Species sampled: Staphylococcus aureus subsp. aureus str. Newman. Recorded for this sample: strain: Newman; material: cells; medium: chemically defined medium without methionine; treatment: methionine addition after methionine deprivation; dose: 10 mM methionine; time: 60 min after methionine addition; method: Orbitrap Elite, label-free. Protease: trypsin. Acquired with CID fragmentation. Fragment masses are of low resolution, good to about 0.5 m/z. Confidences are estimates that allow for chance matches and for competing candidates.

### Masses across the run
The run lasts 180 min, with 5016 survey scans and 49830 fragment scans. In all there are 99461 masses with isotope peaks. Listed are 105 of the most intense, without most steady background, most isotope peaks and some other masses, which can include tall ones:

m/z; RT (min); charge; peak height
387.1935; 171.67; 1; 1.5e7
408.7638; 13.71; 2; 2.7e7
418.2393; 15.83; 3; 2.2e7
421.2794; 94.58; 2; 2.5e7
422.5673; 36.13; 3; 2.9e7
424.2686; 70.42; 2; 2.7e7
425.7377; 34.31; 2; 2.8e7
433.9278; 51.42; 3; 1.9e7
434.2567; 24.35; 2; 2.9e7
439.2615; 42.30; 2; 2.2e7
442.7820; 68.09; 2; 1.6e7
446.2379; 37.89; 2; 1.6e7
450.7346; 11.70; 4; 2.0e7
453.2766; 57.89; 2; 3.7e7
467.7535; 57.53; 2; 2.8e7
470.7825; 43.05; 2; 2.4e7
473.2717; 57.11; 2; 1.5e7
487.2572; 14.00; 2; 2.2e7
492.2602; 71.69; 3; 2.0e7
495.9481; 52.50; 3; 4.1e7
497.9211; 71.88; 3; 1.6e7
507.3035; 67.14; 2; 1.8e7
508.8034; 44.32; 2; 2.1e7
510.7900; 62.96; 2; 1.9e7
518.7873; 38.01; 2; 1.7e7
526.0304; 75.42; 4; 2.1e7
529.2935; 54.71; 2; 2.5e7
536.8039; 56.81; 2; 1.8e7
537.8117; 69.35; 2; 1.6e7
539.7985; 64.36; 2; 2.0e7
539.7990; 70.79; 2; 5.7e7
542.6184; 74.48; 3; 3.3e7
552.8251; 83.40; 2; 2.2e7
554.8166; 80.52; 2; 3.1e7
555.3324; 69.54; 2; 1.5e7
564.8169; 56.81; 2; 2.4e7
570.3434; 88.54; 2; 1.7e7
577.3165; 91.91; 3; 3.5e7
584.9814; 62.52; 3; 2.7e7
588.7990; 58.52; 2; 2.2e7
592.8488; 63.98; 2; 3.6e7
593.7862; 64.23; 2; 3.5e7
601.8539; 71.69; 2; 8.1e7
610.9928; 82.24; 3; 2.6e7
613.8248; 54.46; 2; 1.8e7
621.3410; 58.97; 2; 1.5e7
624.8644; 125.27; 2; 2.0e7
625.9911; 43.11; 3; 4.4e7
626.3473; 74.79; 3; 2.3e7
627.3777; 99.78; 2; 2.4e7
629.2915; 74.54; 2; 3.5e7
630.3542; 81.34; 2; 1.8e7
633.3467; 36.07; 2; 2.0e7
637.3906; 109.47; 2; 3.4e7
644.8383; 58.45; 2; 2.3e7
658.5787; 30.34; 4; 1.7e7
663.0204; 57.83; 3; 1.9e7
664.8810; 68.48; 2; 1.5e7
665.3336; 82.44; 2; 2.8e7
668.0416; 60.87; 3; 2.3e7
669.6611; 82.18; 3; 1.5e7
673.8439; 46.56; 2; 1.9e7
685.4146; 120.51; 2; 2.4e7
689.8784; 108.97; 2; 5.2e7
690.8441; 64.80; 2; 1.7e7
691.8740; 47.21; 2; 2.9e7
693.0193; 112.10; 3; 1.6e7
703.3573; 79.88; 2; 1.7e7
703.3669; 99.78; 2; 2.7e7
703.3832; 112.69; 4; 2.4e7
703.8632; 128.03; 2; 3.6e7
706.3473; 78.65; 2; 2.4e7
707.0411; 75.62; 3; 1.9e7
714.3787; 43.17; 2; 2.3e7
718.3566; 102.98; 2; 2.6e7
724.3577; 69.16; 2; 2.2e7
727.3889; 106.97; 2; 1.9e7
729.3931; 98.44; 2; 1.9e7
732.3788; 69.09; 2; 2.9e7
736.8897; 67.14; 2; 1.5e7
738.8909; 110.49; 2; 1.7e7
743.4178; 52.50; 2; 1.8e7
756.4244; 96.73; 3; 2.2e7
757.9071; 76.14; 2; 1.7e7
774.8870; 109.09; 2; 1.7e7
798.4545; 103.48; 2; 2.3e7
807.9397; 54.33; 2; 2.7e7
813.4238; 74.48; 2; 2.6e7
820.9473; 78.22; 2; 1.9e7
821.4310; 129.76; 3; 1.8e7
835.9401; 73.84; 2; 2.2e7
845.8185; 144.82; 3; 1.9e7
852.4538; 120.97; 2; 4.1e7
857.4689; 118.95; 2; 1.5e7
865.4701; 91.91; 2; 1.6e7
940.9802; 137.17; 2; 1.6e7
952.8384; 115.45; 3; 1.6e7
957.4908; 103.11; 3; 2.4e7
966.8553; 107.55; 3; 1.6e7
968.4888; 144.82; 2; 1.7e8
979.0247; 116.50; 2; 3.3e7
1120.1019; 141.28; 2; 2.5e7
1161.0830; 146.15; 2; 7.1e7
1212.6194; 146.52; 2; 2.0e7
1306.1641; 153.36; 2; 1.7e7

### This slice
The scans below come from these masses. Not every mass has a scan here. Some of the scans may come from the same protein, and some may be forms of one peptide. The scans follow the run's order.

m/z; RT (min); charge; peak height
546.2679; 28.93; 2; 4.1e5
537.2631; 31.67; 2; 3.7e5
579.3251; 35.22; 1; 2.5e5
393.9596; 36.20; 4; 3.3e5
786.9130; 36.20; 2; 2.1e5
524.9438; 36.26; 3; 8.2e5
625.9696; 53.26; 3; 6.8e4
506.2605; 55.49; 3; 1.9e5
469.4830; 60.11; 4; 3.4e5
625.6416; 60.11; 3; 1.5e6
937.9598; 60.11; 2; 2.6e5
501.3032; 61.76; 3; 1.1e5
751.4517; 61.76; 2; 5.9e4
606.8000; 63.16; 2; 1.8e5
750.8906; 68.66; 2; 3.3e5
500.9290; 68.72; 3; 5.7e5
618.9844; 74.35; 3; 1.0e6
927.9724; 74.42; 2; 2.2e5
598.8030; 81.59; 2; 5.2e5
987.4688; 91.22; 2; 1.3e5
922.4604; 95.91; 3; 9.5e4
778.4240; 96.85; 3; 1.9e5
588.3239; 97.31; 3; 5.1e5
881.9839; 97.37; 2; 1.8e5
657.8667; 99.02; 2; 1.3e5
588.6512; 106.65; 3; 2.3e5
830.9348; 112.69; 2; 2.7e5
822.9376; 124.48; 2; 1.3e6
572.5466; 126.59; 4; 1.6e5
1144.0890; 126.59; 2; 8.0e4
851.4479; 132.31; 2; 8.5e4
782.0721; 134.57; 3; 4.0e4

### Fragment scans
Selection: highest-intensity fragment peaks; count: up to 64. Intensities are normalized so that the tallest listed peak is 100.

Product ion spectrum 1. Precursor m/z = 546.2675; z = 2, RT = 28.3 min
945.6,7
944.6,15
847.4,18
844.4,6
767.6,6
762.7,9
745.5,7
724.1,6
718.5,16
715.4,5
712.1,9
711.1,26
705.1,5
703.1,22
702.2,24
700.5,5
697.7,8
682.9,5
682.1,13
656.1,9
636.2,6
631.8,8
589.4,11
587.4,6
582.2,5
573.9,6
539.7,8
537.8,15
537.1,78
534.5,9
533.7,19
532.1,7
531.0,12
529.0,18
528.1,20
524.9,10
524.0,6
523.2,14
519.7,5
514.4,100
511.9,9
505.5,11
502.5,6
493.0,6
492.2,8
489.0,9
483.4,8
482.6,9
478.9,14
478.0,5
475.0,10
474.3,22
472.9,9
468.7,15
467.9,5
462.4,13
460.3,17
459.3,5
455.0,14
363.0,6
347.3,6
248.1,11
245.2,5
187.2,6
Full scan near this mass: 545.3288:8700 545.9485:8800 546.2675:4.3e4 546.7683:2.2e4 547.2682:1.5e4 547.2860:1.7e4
Likeliest peptide: M[Oxidation]PEEELVTK, probability 99%
Protein: Acetate kinase (ackA, A6QHP5)
Labelled peaks:
245.2,b2
248.1,y2
347.3,y3
460.3,y4
472.9,y8^2
537.1,precursor-18^2
589.4,y5
700.5,y6-18
718.5,y6
745.5,b6
844.4,b7
847.4,y7
944.6,y8

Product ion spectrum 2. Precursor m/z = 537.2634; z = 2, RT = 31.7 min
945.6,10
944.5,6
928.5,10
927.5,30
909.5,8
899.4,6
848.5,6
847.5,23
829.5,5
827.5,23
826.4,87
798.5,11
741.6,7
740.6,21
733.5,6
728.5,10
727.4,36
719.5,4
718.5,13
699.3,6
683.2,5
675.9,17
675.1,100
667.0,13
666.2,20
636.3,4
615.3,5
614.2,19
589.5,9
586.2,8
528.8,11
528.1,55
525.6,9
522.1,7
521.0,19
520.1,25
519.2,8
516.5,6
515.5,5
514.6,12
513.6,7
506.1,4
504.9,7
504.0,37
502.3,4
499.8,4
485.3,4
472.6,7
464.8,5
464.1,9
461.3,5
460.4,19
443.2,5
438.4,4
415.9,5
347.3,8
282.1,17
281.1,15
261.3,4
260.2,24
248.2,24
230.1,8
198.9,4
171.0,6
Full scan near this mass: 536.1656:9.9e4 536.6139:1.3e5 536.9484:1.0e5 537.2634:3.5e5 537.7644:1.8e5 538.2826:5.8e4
Against scan 1, this peptide measures about 18.01 Da lighter. Shared peaks include scan 1's y2, y3, y4, y5 and y6. Shifted by that mass: that scan's b6 to 727.4, b7 to 826.4, y7 to 829.5.
Likeliest peptide: M[Oxidation]PE[Dehydrated]EELVTK, probability 65% or M[Oxidation]PEE[Dehydrated]ELVTK, probability 5%
The peaks do not settle the modification site.
Protein: Acetate kinase (ackA, A6QHP5), if the peptide is right
Labelled peaks (best match):
248.2,y2
347.3,y3
460.4,y4
461.3,y4 13C
485.3,b4
528.1,precursor-18^2
589.5,y5
614.2,b5
615.3,b5 13C
699.3,a6
718.5,y6
719.5,y6 13C
727.4,b6
728.5,b6 13C
826.4,b7
827.5,b7 13C
829.5,y7
899.4,a8
927.5,b8
928.5,b8 13C

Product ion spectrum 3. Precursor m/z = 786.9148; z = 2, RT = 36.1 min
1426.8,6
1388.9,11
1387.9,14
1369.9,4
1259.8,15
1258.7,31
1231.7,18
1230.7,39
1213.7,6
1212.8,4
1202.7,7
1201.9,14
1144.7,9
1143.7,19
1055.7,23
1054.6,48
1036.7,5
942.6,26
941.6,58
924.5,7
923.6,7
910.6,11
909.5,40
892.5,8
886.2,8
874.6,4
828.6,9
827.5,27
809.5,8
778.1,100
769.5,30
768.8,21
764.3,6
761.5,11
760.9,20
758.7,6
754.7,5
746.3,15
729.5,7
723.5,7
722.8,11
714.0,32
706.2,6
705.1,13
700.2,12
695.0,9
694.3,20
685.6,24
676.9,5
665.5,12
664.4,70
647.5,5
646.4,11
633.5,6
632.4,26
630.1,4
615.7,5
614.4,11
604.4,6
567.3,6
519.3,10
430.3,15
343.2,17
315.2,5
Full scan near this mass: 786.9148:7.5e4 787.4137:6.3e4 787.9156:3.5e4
Likeliest peptide: GKEGFINYPHSPVK, probability 99%
Protein: Acetate kinase (ackA, A6QHP5)
Labelled peaks:
315.2,b3
343.2,y3
430.3,y4
519.3,b5
567.3,y5
604.4,a6
614.4,b6-18
630.1,y11^2
632.4,b6
633.5,b6 13C
646.4,y6-18
664.4,y6
665.5,y6 13C
685.6,y12-18^2
694.3,y12^2
714.0,b13^2
729.5,b7-17
746.3,b7
758.7,y13^2
778.1,precursor-18^2
809.5,y7-18
827.5,y7
828.6,y7 13C
892.5,b8-17
909.5,b8
910.6,b8 13C
923.6,y8-18
941.6,y8
942.6,y8 13C
1036.7,y9-18
1054.6,y9
1055.7,y9 13C
1143.7,b10
1144.7,b10 13C
1201.9,y10
1212.8,b11-18
1213.7,b11-17
1230.7,b11
1231.7,b11 13C
1258.7,y11
1259.8,y11 13C
1369.9,y12-18
1387.9,y12
1388.9,y12 13C
1426.8,b13

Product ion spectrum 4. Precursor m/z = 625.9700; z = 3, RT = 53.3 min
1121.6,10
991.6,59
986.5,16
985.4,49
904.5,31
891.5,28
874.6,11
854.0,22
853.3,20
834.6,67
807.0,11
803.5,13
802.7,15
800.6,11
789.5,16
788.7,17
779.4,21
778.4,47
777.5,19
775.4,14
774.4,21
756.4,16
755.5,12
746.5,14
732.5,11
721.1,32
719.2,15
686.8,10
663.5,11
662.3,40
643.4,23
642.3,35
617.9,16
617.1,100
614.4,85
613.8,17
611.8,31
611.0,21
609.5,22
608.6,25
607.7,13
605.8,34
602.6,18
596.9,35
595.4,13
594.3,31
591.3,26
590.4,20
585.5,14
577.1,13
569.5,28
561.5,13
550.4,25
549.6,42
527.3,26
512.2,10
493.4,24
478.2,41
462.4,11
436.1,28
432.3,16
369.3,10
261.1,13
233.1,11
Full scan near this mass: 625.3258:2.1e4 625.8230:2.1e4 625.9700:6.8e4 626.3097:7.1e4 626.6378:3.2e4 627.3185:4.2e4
Likeliest peptide: AHNIINDIN[Deamidated]DIDGTGHR, probability 90%
Protein: Acetate kinase (ackA, A6QHP5)
Labelled peaks:
369.3,y3
493.4,y9^2
527.3,y5
549.6,y10^2
561.5,b10^2
602.6,y16^3
642.3,y6
721.1,y13^2
755.5,y7
777.5,y14^2
778.4,b7
779.4,b7 13C
834.6,y15^2
891.5,b8
985.4,y9
986.5,y9 13C
1121.6,b10

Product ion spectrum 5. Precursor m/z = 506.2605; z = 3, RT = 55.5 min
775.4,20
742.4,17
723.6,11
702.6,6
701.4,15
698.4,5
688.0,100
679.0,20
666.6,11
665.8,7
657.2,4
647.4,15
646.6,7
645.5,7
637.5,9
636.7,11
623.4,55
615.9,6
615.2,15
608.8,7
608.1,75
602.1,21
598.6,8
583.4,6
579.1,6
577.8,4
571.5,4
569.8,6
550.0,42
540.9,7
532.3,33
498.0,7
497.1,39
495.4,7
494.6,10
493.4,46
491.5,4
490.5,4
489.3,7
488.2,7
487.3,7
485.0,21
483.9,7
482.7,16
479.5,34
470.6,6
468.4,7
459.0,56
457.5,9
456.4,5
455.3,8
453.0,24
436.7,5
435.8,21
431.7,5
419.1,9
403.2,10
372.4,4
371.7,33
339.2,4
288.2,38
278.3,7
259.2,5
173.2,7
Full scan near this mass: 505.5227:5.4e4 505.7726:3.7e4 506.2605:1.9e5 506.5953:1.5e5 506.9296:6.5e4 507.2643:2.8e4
Likeliest peptide: AAEM[Oxidation]LDKPIEDLR, probability 99%
Protein: Acetate kinase (ackA, A6QHP5)
Labelled peaks:
288.2,y2
371.7,y6^2
403.2,y3
419.1,b4
435.8,y7^2
459.0,y11^3
482.7,y12^3
493.4,y8^2 or b9^2
532.3,y4 or b5
550.0,y9^2
615.2,b11^2
623.4,y10^2
645.5,y5
647.4,b6
679.0,y11-18^2
688.0,y11^2
723.6,y12^2
742.4,y6
775.4,b7

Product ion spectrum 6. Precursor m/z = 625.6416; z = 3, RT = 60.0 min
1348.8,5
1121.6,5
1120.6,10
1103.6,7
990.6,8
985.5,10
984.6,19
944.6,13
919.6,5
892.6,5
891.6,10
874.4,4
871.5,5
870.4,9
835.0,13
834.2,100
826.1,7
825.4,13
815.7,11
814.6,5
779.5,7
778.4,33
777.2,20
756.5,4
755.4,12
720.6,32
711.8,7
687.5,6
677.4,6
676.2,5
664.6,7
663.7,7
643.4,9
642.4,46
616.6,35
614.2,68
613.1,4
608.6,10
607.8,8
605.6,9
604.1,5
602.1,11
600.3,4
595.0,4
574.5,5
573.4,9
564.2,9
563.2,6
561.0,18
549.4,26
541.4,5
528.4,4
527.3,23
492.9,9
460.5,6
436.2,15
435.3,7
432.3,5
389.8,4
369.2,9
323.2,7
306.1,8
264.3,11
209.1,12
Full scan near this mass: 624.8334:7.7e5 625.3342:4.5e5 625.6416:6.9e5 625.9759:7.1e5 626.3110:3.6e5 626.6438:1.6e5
Relative to scan 4, the neutral mass is about 0.99 Da lighter. Recurring here: scan 4's y5, y6, y7, y9^2, y13^2, y14^2, y15^2 and y16^3.
Likeliest peptide: AHNIINDINDIDGTGHR, probability 99%
Protein: Acetate kinase (ackA, A6QHP5)
Labelled peaks:
209.1,b2
264.3,y5^2
306.1,b3-17
323.2,b3
369.2,y3
389.8,b7^2
492.9,y9^2
527.3,y5
528.4,y5 13C
549.4,b5
561.0,b10^2
602.1,y16^3
608.6,b11-18^2
642.4,y6
643.4,y6 13C
720.6,y13^2
755.4,y7
756.5,y7 13C
777.2,y14^2
778.4,b7
779.5,b7 13C
834.2,y15^2
870.4,y8
871.5,y8 13C
891.6,b8
892.6,b8 13C
984.6,y9
985.5,y9 13C
1103.6,b10-17
1120.6,b10
1121.6,b10 13C
1348.8,b12

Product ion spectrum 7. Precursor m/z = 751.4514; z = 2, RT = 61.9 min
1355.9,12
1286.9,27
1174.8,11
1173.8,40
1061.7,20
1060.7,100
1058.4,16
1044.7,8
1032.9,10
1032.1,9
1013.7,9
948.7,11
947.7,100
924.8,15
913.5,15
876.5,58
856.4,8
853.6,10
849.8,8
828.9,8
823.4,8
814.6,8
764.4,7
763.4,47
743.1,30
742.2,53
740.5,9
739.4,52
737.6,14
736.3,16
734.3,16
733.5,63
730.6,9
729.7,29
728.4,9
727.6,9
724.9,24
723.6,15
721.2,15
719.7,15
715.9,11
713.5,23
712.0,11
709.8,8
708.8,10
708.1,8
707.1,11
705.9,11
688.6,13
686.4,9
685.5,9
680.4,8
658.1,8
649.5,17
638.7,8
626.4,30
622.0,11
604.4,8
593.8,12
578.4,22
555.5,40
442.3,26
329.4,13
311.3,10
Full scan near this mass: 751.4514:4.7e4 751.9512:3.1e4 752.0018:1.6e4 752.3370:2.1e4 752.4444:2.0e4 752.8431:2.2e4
Likeliest peptide: SKLILAINAGSSSLK, probability 99%
Protein: Acetate kinase (ackA, A6QHP5)
Labelled peaks:
311.3,b3-18
329.4,b3
442.3,b4
555.5,b5
578.4,y6
622.0,b13^2
626.4,b6
649.5,y7
739.4,b7
740.5,b7 13C
742.2,precursor-18^2
763.4,y8
764.4,y8 13C
853.6,b8
876.5,y9
924.8,b9
947.7,y10
948.7,y10 13C
1060.7,y11
1061.7,y11 13C
1173.8,y12
1174.8,y12 13C
1286.9,y13
1355.9,b14

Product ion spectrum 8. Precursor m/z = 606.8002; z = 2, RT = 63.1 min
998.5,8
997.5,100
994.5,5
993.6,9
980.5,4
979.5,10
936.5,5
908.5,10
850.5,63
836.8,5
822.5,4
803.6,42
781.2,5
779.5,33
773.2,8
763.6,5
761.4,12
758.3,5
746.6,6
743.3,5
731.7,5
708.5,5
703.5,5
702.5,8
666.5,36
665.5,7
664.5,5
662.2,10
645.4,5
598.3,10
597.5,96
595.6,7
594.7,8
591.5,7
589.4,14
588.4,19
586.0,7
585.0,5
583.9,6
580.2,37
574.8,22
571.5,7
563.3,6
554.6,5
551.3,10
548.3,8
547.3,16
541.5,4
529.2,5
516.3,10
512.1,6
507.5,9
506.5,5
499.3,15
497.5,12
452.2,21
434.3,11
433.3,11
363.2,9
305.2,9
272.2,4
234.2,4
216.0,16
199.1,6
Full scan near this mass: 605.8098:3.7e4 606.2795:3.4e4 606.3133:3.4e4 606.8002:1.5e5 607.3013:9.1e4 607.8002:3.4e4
Likeliest peptide: SQM[Oxidation]ALDVFASK, probability 99%
Protein: Acetate kinase (ackA, A6QHP5)
Labelled peaks:
199.1,b2-17
216.0,b2
234.2,y2
305.2,y3
363.2,b3
434.3,b4 or y4-18
452.2,y4
499.3,y9^2
529.2,b5-18
547.3,b5
551.3,y5
563.3,y10^2
597.5,precursor-18^2
662.2,b6
666.5,y6
743.3,b7-18
761.4,b7 or y7-18
779.5,y7
850.5,y8
908.5,b8
979.5,b9
997.5,y9
998.5,y9 13C

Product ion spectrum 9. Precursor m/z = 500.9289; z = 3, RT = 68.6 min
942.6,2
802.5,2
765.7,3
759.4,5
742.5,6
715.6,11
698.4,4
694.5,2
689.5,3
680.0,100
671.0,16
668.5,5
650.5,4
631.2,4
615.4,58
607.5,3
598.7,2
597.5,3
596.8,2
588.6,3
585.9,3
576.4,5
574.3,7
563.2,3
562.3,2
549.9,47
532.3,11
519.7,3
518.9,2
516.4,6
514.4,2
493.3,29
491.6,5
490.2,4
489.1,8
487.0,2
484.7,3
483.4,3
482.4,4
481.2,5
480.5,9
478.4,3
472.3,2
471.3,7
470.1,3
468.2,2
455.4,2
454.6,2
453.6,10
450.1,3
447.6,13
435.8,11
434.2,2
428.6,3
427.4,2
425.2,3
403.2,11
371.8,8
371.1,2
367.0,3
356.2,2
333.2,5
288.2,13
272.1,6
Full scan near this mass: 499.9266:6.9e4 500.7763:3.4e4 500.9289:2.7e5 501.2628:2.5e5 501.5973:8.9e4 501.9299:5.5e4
Against scan 5, the neutral mass is about 15.99 Da lighter. Recurring here: that scan's y2, y6 and y7^2. Shifted by that mass, divided by the ion's charge: that scan's b6 to 631.2, b7 to 759.4, y10^2 to 615.4, y11^2 to 680.0, y11^3 to 453.6.
Likeliest peptide: AAEMLDKPIEDLR, probability 99%
Protein: Acetate kinase (ackA, A6QHP5)
Labelled peaks:
272.1,b3
288.2,y2
403.2,b4 or y3
435.8,y7^2
453.6,y11^3
493.3,y8^2
516.4,b5
532.3,y4
549.9,b10^2 or y9^2
615.4,y10^2
631.2,b6
671.0,y11-18^2
680.0,y11^2
715.6,y12^2
742.5,y6
759.4,b7

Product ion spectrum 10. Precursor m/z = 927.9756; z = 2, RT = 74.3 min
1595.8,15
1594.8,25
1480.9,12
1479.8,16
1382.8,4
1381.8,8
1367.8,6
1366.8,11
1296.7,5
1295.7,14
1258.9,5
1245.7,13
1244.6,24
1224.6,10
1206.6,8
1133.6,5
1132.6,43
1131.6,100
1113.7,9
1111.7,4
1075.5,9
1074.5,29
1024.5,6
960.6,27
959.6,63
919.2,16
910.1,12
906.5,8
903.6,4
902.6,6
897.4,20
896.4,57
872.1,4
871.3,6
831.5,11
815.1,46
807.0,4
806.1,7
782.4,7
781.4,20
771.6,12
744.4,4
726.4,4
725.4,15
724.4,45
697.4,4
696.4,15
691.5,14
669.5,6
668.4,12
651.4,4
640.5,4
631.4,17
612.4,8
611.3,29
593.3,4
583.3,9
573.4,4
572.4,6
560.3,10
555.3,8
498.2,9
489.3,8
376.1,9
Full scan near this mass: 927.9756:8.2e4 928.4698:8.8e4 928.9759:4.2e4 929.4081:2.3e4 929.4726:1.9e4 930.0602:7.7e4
Likeliest peptide: IISC[Carbamidomethyl]HIGN[Deamidated]GASIAAIDGGK, probability 99%
Protein: Acetate kinase (ackA, A6QHP5)
Labelled peaks:
376.1,y4
489.3,y5
560.3,y6
583.3,a5
593.3,b5-18
611.3,b5
612.4,b5 13C
631.4,y7
691.5,y15^2
696.4,a6
724.4,b6
725.4,b6 13C
744.4,y8
771.6,y16^2
781.4,b7
782.4,b7 13C
806.1,y17-18^2
815.1,y17^2
831.5,y9
896.4,b8
897.4,b8 13C
902.6,y10
903.6,y10 13C
919.2,precursor-18^2
959.6,y11
960.6,y11 13C
1024.5,b10
1074.5,y12
1075.5,y12 13C
1111.7,b11
1131.6,y13
1132.6,y13 13C
1206.6,b12-18
1224.6,b12
1244.6,y14
1245.7,y14 13C
1295.7,b13
1296.7,b13 13C
1366.8,b14
1367.8,b14 13C
1381.8,y15
1382.8,y15 13C
1479.8,b15
1480.9,b15 13C
1594.8,b16
1595.8,b16 13C

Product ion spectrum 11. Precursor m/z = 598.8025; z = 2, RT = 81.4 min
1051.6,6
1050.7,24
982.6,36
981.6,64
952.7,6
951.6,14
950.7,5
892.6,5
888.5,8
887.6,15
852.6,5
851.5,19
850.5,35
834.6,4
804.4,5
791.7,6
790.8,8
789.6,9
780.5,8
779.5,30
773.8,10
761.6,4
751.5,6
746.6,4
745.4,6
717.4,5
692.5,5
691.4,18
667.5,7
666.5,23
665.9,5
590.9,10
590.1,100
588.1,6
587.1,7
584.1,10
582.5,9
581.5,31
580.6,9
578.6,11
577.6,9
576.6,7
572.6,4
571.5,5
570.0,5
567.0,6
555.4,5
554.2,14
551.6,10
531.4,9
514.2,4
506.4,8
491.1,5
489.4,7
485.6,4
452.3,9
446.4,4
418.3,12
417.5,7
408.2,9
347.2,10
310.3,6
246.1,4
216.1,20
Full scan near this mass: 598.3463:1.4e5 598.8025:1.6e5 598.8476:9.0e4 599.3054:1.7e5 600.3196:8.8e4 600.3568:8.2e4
Relative to scan 8, this peptide measures about 16.00 Da lighter. Recurring here: scan 8's b2, y4, y5, y6, y7 and y8. Moved by the same mass: that scan's b3 to 347.2, b5 to 531.4, b8 to 892.6, y9 to 981.6.
Likeliest peptide: SQMALDVFASK, probability 99%
Protein: Acetate kinase (ackA, A6QHP5)
Labelled peaks:
216.1,b2
347.2,b3
418.3,b4
452.3,y4
514.2,b5-17
531.4,b5
551.6,y5
590.1,precursor-18^2
666.5,y6
667.5,y6 13C
717.4,a7
745.4,b7
761.6,y7-18
779.5,y7
780.5,y7 13C
850.5,y8
851.5,y8 13C
892.6,b8
981.6,y9
982.6,y9 13C
1050.7,b10
1051.6,b10 13C

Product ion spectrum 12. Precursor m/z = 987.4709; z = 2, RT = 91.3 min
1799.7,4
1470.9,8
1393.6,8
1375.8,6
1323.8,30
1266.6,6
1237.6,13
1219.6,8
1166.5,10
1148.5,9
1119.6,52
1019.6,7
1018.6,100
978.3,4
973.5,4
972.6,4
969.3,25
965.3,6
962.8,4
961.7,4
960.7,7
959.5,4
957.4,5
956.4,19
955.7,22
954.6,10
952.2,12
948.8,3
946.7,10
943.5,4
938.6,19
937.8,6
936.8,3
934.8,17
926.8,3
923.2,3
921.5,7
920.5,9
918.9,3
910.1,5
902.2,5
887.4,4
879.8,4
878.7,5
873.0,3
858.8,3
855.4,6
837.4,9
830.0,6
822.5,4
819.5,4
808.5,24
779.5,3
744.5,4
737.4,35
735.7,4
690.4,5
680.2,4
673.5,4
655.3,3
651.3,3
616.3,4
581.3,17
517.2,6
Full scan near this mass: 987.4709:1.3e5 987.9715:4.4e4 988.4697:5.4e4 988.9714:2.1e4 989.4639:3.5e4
Likeliest peptide: SIDTSM[Oxidation]GFTPLAGVTM[Oxidation]GTR, probability 99%
Protein: Acetate kinase (ackA, A6QHP5)
Labelled peaks:
581.3,y5
651.3,b6
690.4,b7-18
737.4,y7
779.5,y15^2
808.5,y8
830.0,y16^2
837.4,b8-18
855.4,b8
887.4,y17^2
938.6,b9-18
1018.6,y10
1019.6,y10 13C
1119.6,y11
1148.5,b11-18
1166.5,b11
1219.6,b12-18
1237.6,b12
1323.8,y13
1375.8,b14-18
1393.6,b14
1470.9,y14

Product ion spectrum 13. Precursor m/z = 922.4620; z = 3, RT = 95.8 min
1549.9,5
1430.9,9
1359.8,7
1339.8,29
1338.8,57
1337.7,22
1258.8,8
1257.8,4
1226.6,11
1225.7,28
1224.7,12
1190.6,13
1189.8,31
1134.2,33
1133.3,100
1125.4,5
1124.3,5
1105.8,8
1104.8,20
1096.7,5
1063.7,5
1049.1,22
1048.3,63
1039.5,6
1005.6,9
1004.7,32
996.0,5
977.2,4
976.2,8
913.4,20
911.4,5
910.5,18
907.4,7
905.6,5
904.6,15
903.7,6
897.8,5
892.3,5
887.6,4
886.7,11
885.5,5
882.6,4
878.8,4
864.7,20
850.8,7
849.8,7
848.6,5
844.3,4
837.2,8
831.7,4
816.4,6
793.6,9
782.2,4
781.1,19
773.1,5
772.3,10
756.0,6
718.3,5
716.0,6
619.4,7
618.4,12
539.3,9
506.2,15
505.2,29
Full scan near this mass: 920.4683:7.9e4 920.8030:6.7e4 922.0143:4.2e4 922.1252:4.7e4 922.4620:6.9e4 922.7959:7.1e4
Likeliest peptide: ESGLLGLSGTSSDLRDLSEEAESGKAR selected as M+1, probability 90%
Protein: Acetate kinase (ackA, A6QHP5)
Labelled peaks:
539.3,b6-18
718.3,y7
781.1,y14^2
793.6,y23^3
976.2,y18^2
1004.7,y19^2
1048.3,y20^2
1063.7,y10
1104.8,y21^2
1133.3,y22^2
1189.8,y23^2

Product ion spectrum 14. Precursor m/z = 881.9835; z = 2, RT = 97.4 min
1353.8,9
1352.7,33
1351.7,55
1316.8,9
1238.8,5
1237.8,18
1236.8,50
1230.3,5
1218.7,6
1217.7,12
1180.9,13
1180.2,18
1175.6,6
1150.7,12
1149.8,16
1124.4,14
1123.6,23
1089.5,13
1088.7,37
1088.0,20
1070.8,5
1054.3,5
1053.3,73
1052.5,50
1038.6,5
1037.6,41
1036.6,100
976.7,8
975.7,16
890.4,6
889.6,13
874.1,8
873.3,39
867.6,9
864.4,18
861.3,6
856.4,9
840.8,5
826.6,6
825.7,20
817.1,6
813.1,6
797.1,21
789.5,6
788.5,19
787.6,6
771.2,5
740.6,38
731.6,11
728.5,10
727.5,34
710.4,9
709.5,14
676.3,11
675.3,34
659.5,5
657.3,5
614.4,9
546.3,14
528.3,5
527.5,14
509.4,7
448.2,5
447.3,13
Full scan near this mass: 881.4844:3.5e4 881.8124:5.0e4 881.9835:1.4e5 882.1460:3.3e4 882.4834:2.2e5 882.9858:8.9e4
Likeliest peptide: IGLKDSIFTIEVNGEK, probability 99%
Protein: Acetate kinase (ackA, A6QHP5)
Labelled peaks:
447.3,y4
448.2,y4 13C
509.4,b5-18
527.5,b5
546.3,y5
614.4,b6
657.3,y6-18
675.3,y6
676.3,y6 13C
709.5,b7-18
727.5,b7
728.5,b7 13C
740.6,y13^2
788.5,y7
789.5,y7 13C
797.1,y14^2
825.7,y15^2
873.3,precursor-18^2
889.6,y8
890.4,y8 13C
975.7,b9
976.7,b9 13C
1036.6,y9
1037.6,y9 13C
1070.8,b10-18
1088.7,b10
1089.5,b10 13C
1149.8,y10
1150.7,y10 13C
1217.7,b11
1236.8,y11
1237.8,y11 13C
1316.8,b12
1351.7,y12
1352.7,y12 13C

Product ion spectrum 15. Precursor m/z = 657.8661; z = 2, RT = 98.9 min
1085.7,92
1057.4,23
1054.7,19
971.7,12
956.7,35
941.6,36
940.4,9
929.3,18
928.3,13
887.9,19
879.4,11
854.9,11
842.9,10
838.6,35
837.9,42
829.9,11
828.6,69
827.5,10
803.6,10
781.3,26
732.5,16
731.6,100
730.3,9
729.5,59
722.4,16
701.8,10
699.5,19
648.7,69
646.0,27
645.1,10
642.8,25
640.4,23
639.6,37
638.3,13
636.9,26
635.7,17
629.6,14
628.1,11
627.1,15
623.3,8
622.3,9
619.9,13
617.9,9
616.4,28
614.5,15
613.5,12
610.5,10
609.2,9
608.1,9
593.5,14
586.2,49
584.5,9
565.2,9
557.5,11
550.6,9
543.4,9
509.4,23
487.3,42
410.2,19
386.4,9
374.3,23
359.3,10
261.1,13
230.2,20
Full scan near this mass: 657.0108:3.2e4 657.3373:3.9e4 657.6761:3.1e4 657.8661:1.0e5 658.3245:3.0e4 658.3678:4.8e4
Likeliest peptide: [Carbamidomethyl]-TAEQVLEILNK, probability 60%
Protein: Acetate kinase (ackA, A6QHP5), if the peptide is right
Labelled peaks:
230.2,b2
261.1,y2
359.3,b3
374.3,y3
487.3,b4 or y4
543.4,y9^2
586.2,b5
616.4,y5
648.7,precursor-18^2
699.5,b6
729.5,y6
730.3,y6 13C
828.6,y7
941.6,b8
956.7,y8
1054.7,b9
1085.7,y9

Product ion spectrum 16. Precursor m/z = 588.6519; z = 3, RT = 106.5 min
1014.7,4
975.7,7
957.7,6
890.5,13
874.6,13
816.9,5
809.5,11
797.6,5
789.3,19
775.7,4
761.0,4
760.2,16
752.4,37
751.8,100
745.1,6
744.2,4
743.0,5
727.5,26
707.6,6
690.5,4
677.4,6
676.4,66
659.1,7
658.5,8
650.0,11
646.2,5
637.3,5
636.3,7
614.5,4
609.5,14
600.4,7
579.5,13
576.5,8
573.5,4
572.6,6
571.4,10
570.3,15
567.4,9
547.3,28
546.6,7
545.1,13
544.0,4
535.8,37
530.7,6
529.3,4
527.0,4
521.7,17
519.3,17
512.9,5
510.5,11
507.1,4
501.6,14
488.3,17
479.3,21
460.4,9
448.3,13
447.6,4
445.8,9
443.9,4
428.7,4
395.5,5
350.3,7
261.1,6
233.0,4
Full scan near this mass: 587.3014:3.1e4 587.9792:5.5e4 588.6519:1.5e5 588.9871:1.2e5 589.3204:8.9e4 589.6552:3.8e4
Likeliest peptide: IGLKDSIFTIEVDGEK, probability 99%
Protein: Acetate kinase (ackA, A6QHP5) (or a close relative)
Labelled peaks:
445.8,y8^2
448.3,y4
479.3,b9-18^2
488.3,b9^2
510.5,y9-18^2 or b5-17
519.3,y9^2
529.3,y5-18
535.8,b10-18^2
545.1,b10^2
547.3,y5
609.5,b11^2
614.5,b6
650.0,b12-18^2
676.4,y6
677.4,y6 13C
727.5,b7
745.1,b14^2
789.3,y7
797.6,y14^2
809.5,b15^2
874.6,b8
890.5,y8
975.7,b9

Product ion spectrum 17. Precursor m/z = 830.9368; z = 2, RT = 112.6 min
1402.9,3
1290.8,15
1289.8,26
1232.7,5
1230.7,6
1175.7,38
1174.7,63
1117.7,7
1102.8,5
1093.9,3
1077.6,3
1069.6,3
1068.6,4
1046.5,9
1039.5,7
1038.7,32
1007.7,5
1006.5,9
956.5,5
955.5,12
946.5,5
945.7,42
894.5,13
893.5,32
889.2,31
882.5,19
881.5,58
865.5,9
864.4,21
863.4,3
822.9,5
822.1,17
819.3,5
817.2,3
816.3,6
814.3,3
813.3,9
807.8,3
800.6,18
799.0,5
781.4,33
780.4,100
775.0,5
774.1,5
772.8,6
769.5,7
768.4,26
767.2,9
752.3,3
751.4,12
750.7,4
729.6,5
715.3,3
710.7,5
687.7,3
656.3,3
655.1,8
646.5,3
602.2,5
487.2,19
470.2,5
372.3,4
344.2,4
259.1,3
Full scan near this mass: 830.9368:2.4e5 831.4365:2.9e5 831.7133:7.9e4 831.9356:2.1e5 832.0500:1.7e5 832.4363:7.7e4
Likeliest peptide: SGNIDPALIPFIM[Oxidation]EK, probability 85% or SGNLDPALIPFIM[Oxidation]EK, probability 15%
The sequence fits with Ile and with Leu.
Protein: Acetate kinase (ackA, A6QHP5)
Labelled peaks (best match):
344.2,a4
372.3,b4
470.2,b5-17
487.2,b5
751.4,b8-17
752.3,b8-17 13C
768.4,b8
769.5,b8 13C
780.4,y6
781.4,y6 13C
822.1,precursor-18^2
863.4,b9-18
864.4,b9-17
865.5,b9-17 13C
881.5,b9
882.5,b9 13C
893.5,y7
894.5,y7 13C
1006.5,y8
1007.7,y8 13C
1077.6,y9
1174.7,y10
1175.7,y10 13C
1289.8,y11
1290.8,y11 13C
1402.9,y12

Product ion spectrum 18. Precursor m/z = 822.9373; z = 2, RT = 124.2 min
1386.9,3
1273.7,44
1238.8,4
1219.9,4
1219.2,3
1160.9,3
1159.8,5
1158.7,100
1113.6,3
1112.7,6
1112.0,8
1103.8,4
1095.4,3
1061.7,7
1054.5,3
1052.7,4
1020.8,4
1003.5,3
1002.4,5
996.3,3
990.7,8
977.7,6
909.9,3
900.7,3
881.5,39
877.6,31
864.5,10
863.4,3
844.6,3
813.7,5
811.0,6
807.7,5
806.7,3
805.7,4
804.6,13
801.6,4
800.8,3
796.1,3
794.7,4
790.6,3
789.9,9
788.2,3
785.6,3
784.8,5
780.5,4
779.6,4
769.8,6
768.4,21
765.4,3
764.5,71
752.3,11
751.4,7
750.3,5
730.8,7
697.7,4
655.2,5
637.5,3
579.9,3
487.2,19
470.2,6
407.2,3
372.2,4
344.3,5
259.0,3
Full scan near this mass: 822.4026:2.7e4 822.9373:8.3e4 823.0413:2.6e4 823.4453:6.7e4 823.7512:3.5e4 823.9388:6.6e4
Relative to scan 17, this peptide measures about 16.00 Da lighter. Shared peaks include that scan's b4, b5, b8 and b9. Shifted by that mass: that scan's y6 to 764.5, y7 to 877.6, y8 to 990.7, y9 to 1061.7, y10 to 1158.7.
Likeliest peptide: SGNIDPALIPFIMEK, probability 85% or SGNLDPALIPFIMEK, probability 15%
The sequence fits with Ile and with Leu.
Protein: Acetate kinase (ackA, A6QHP5)
Labelled peaks (best match):
344.3,a4
372.2,b4
407.2,y3
470.2,b5-17
487.2,b5
579.9,y10^2
751.4,b8-17
764.5,y6
765.4,y6 13C
768.4,b8
779.6,y14^2
864.5,b9-17
877.6,y7
881.5,b9
990.7,y8
1061.7,y9
1158.7,y10
1159.8,y10 13C
1238.8,b12
1273.7,y11
1386.9,y12

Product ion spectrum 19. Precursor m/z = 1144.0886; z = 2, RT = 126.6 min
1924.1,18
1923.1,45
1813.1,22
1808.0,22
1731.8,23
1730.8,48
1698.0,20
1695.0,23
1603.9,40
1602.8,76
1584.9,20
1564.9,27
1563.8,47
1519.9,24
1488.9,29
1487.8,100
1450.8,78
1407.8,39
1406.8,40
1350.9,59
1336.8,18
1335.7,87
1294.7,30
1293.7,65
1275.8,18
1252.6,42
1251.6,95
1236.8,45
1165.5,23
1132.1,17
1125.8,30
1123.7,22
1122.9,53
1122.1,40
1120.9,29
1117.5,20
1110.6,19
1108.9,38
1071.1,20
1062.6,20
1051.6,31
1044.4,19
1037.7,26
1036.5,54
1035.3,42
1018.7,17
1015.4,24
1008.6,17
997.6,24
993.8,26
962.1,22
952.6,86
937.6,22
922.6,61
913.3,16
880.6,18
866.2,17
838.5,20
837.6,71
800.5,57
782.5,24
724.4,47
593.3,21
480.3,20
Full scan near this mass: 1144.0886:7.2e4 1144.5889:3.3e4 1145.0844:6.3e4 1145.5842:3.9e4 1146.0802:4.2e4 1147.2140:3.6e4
Likeliest peptide: TVQDIKDHVEAVDIMLDAFK, probability 99%
Protein: Acetate kinase (ackA, A6QHP5)
Labelled peaks:
480.3,y4
593.3,y5
724.4,y6
782.5,b7-18
800.5,b7
837.6,y7
838.5,y7 13C
866.2,y15^2
922.6,y16^2
937.6,b8
952.6,y8
962.1,b17^2
997.6,b18^2
1008.6,a9
1018.7,b9-18
1036.5,b9
1037.7,b9 13C
1044.4,y18^2
1051.6,y9
1071.1,b19^2
1122.9,y10
1123.7,y10 13C
1165.5,b10
1236.8,b11
1251.6,y11
1252.6,y11 13C
1335.7,b12
1336.8,b12 13C
1350.9,y12
1450.8,b13
1487.8,y13
1488.9,y13 13C
1563.8,b14
1564.9,b14 13C
1584.9,y14-18
1602.8,y14
1603.9,y14 13C
1695.0,b15
1730.8,y15
1731.8,y15 13C
1808.0,b16
1923.1,b17
1924.1,b17 13C

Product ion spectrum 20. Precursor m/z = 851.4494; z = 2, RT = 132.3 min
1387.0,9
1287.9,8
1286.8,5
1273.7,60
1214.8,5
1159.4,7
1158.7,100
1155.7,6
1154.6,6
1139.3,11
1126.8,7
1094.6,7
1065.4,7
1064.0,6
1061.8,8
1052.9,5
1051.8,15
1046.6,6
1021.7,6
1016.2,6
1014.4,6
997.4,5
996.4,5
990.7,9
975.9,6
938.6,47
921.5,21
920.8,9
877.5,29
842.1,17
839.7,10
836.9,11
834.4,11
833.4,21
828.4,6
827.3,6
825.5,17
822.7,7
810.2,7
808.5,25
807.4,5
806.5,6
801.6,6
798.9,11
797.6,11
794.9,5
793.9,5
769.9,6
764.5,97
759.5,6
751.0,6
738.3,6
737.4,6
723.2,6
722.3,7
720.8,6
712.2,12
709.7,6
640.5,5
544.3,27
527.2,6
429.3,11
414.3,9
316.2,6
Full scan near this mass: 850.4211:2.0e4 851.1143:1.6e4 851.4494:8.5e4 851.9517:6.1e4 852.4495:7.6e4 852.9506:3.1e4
Relative to scan 18, the neutral mass is about 57.02 Da heavier. The peaks in common include scan 18's y6, y7, y8, y9, y10, y11 and y12. Shifted by that mass: scan 18's b4 to 429.3, b5 to 544.3, b8 to 825.5, b9 to 938.6.
Likeliest peptide: [Carbamidomethyl]-SGNIDPALIPFIMEK, probability 60%
Protein: Acetate kinase (ackA, A6QHP5), if the peptide is right
Labelled peaks:
316.2,b3
429.3,b4
527.2,b5-17
544.3,b5
712.2,b7
751.0,y13^2
764.5,y6
797.6,a8
808.5,b8-17
825.5,b8
877.5,y7
921.5,b9-17
938.6,b9
990.7,y8
1061.8,y9
1158.7,y10
1273.7,y11
1387.0,y12

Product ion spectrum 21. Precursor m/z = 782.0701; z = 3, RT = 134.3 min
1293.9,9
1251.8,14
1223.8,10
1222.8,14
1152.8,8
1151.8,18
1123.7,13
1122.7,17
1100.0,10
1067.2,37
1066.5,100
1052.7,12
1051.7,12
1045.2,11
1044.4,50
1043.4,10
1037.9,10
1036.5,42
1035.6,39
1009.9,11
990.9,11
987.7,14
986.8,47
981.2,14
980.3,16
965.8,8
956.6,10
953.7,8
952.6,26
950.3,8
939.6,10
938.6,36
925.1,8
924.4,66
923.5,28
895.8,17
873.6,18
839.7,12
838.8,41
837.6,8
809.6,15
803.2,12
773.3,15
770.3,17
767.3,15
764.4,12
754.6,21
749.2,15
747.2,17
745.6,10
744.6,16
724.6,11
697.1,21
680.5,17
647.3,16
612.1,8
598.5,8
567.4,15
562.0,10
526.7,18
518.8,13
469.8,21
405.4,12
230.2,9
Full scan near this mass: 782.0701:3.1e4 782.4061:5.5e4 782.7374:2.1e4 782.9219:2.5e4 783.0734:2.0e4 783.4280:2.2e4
Against scan 19, this peptide measures about 57.03 Da heavier. Shared peaks include scan 19's y7, y8, y9, y10, y11 and y18^2. Moved by the same mass, divided by the ion's charge: that scan's b10 to 1222.8, b17^2 to 990.9, b19^2 to 1100.0.
Likeliest peptide: [Carbamidomethyl]-TVQDIKDHVEAVDIMLDAFK, probability 60%
Protein: Acetate kinase (ackA, A6QHP5), if the peptide is right
Labelled peaks:
230.2,a2
562.0,y10^2
612.1,b10^2
647.3,b11^2
697.1,b12^2
744.6,y13^2
754.6,b13^2
837.6,y7
924.4,b16-18^2 or b16-17^2
952.6,y8
953.7,y8 13C
980.3,y17^2
990.9,b17^2
1044.4,y18^2
1051.7,y9
1100.0,b19^2
1122.7,y10
1123.7,y10 13C
1222.8,b10
1223.8,b10 13C
1251.8,y11

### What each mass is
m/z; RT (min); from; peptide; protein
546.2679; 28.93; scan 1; M[Oxidation]PEEELVTK; ackA
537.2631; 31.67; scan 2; M[Oxidation]PE[Dehydrated]EELVTK (uncertain); ackA, if the peptide is right
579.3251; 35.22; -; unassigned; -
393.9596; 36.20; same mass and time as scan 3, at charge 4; GKEGFINYPHSPVK; ackA
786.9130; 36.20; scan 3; GKEGFINYPHSPVK; ackA
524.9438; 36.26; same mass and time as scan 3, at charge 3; GKEGFINYPHSPVK; ackA
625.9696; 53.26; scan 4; AHNIINDIN[Deamidated]DIDGTGHR; ackA
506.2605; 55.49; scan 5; AAEM[Oxidation]LDKPIEDLR; ackA
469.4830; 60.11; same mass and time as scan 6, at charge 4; AHNIINDINDIDGTGHR; ackA
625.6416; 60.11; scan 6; AHNIINDINDIDGTGHR; ackA
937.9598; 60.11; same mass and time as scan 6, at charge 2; AHNIINDINDIDGTGHR; ackA
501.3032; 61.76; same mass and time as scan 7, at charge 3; SKLILAINAGSSSLK; ackA
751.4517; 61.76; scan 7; SKLILAINAGSSSLK; ackA
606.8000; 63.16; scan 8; SQM[Oxidation]ALDVFASK; ackA
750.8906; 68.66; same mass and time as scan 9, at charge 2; AAEMLDKPIEDLR; ackA
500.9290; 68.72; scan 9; AAEMLDKPIEDLR; ackA
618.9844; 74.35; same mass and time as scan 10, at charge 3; IISC[Carbamidomethyl]HIGN[Deamidated]GASIAAIDGGK; ackA
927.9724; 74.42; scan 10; IISC[Carbamidomethyl]HIGN[Deamidated]GASIAAIDGGK; ackA
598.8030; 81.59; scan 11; SQMALDVFASK; ackA
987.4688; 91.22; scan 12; SIDTSM[Oxidation]GFTPLAGVTM[Oxidation]GTR; ackA
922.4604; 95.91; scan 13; ESGLLGLSGTSSDLRDLSEEAESGKAR selected as M+1; ackA
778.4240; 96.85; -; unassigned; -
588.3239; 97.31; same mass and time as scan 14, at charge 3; IGLKDSIFTIEVNGEK; ackA
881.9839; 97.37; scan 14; IGLKDSIFTIEVNGEK; ackA
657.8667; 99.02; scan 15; [Carbamidomethyl]-TAEQVLEILNK (uncertain); ackA, if the peptide is right
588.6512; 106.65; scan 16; IGLKDSIFTIEVDGEK; ackA (or a close relative)
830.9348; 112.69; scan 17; SGNIDPALIPFIM[Oxidation]EK; ackA
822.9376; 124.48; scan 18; SGNIDPALIPFIMEK; ackA
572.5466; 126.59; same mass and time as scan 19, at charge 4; TVQDIKDHVEAVDIMLDAFK; ackA
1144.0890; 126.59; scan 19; TVQDIKDHVEAVDIMLDAFK; ackA
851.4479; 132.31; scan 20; [Carbamidomethyl]-SGNIDPALIPFIMEK (uncertain); ackA, if the peptide is right
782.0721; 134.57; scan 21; [Carbamidomethyl]-TVQDIKDHVEAVDIMLDAFK (uncertain); ackA, if the peptide is right

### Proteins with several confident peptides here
- Scans 1, 3, 4, 5, 6, 7, 8, 9, 10, 11, 12, 13, 14, 16, 17, 18 and 19: 13 peptides of Acetate kinase (ackA, A6QHP5). These scans cover residues 2-16, 22-30, 36-51, 54-90, 190-255, 270-307 and 364-377 of its 400 residues. 1 of the peptides could also come from a close relative. Scans 2, 15, 20 and 21 may belong here too.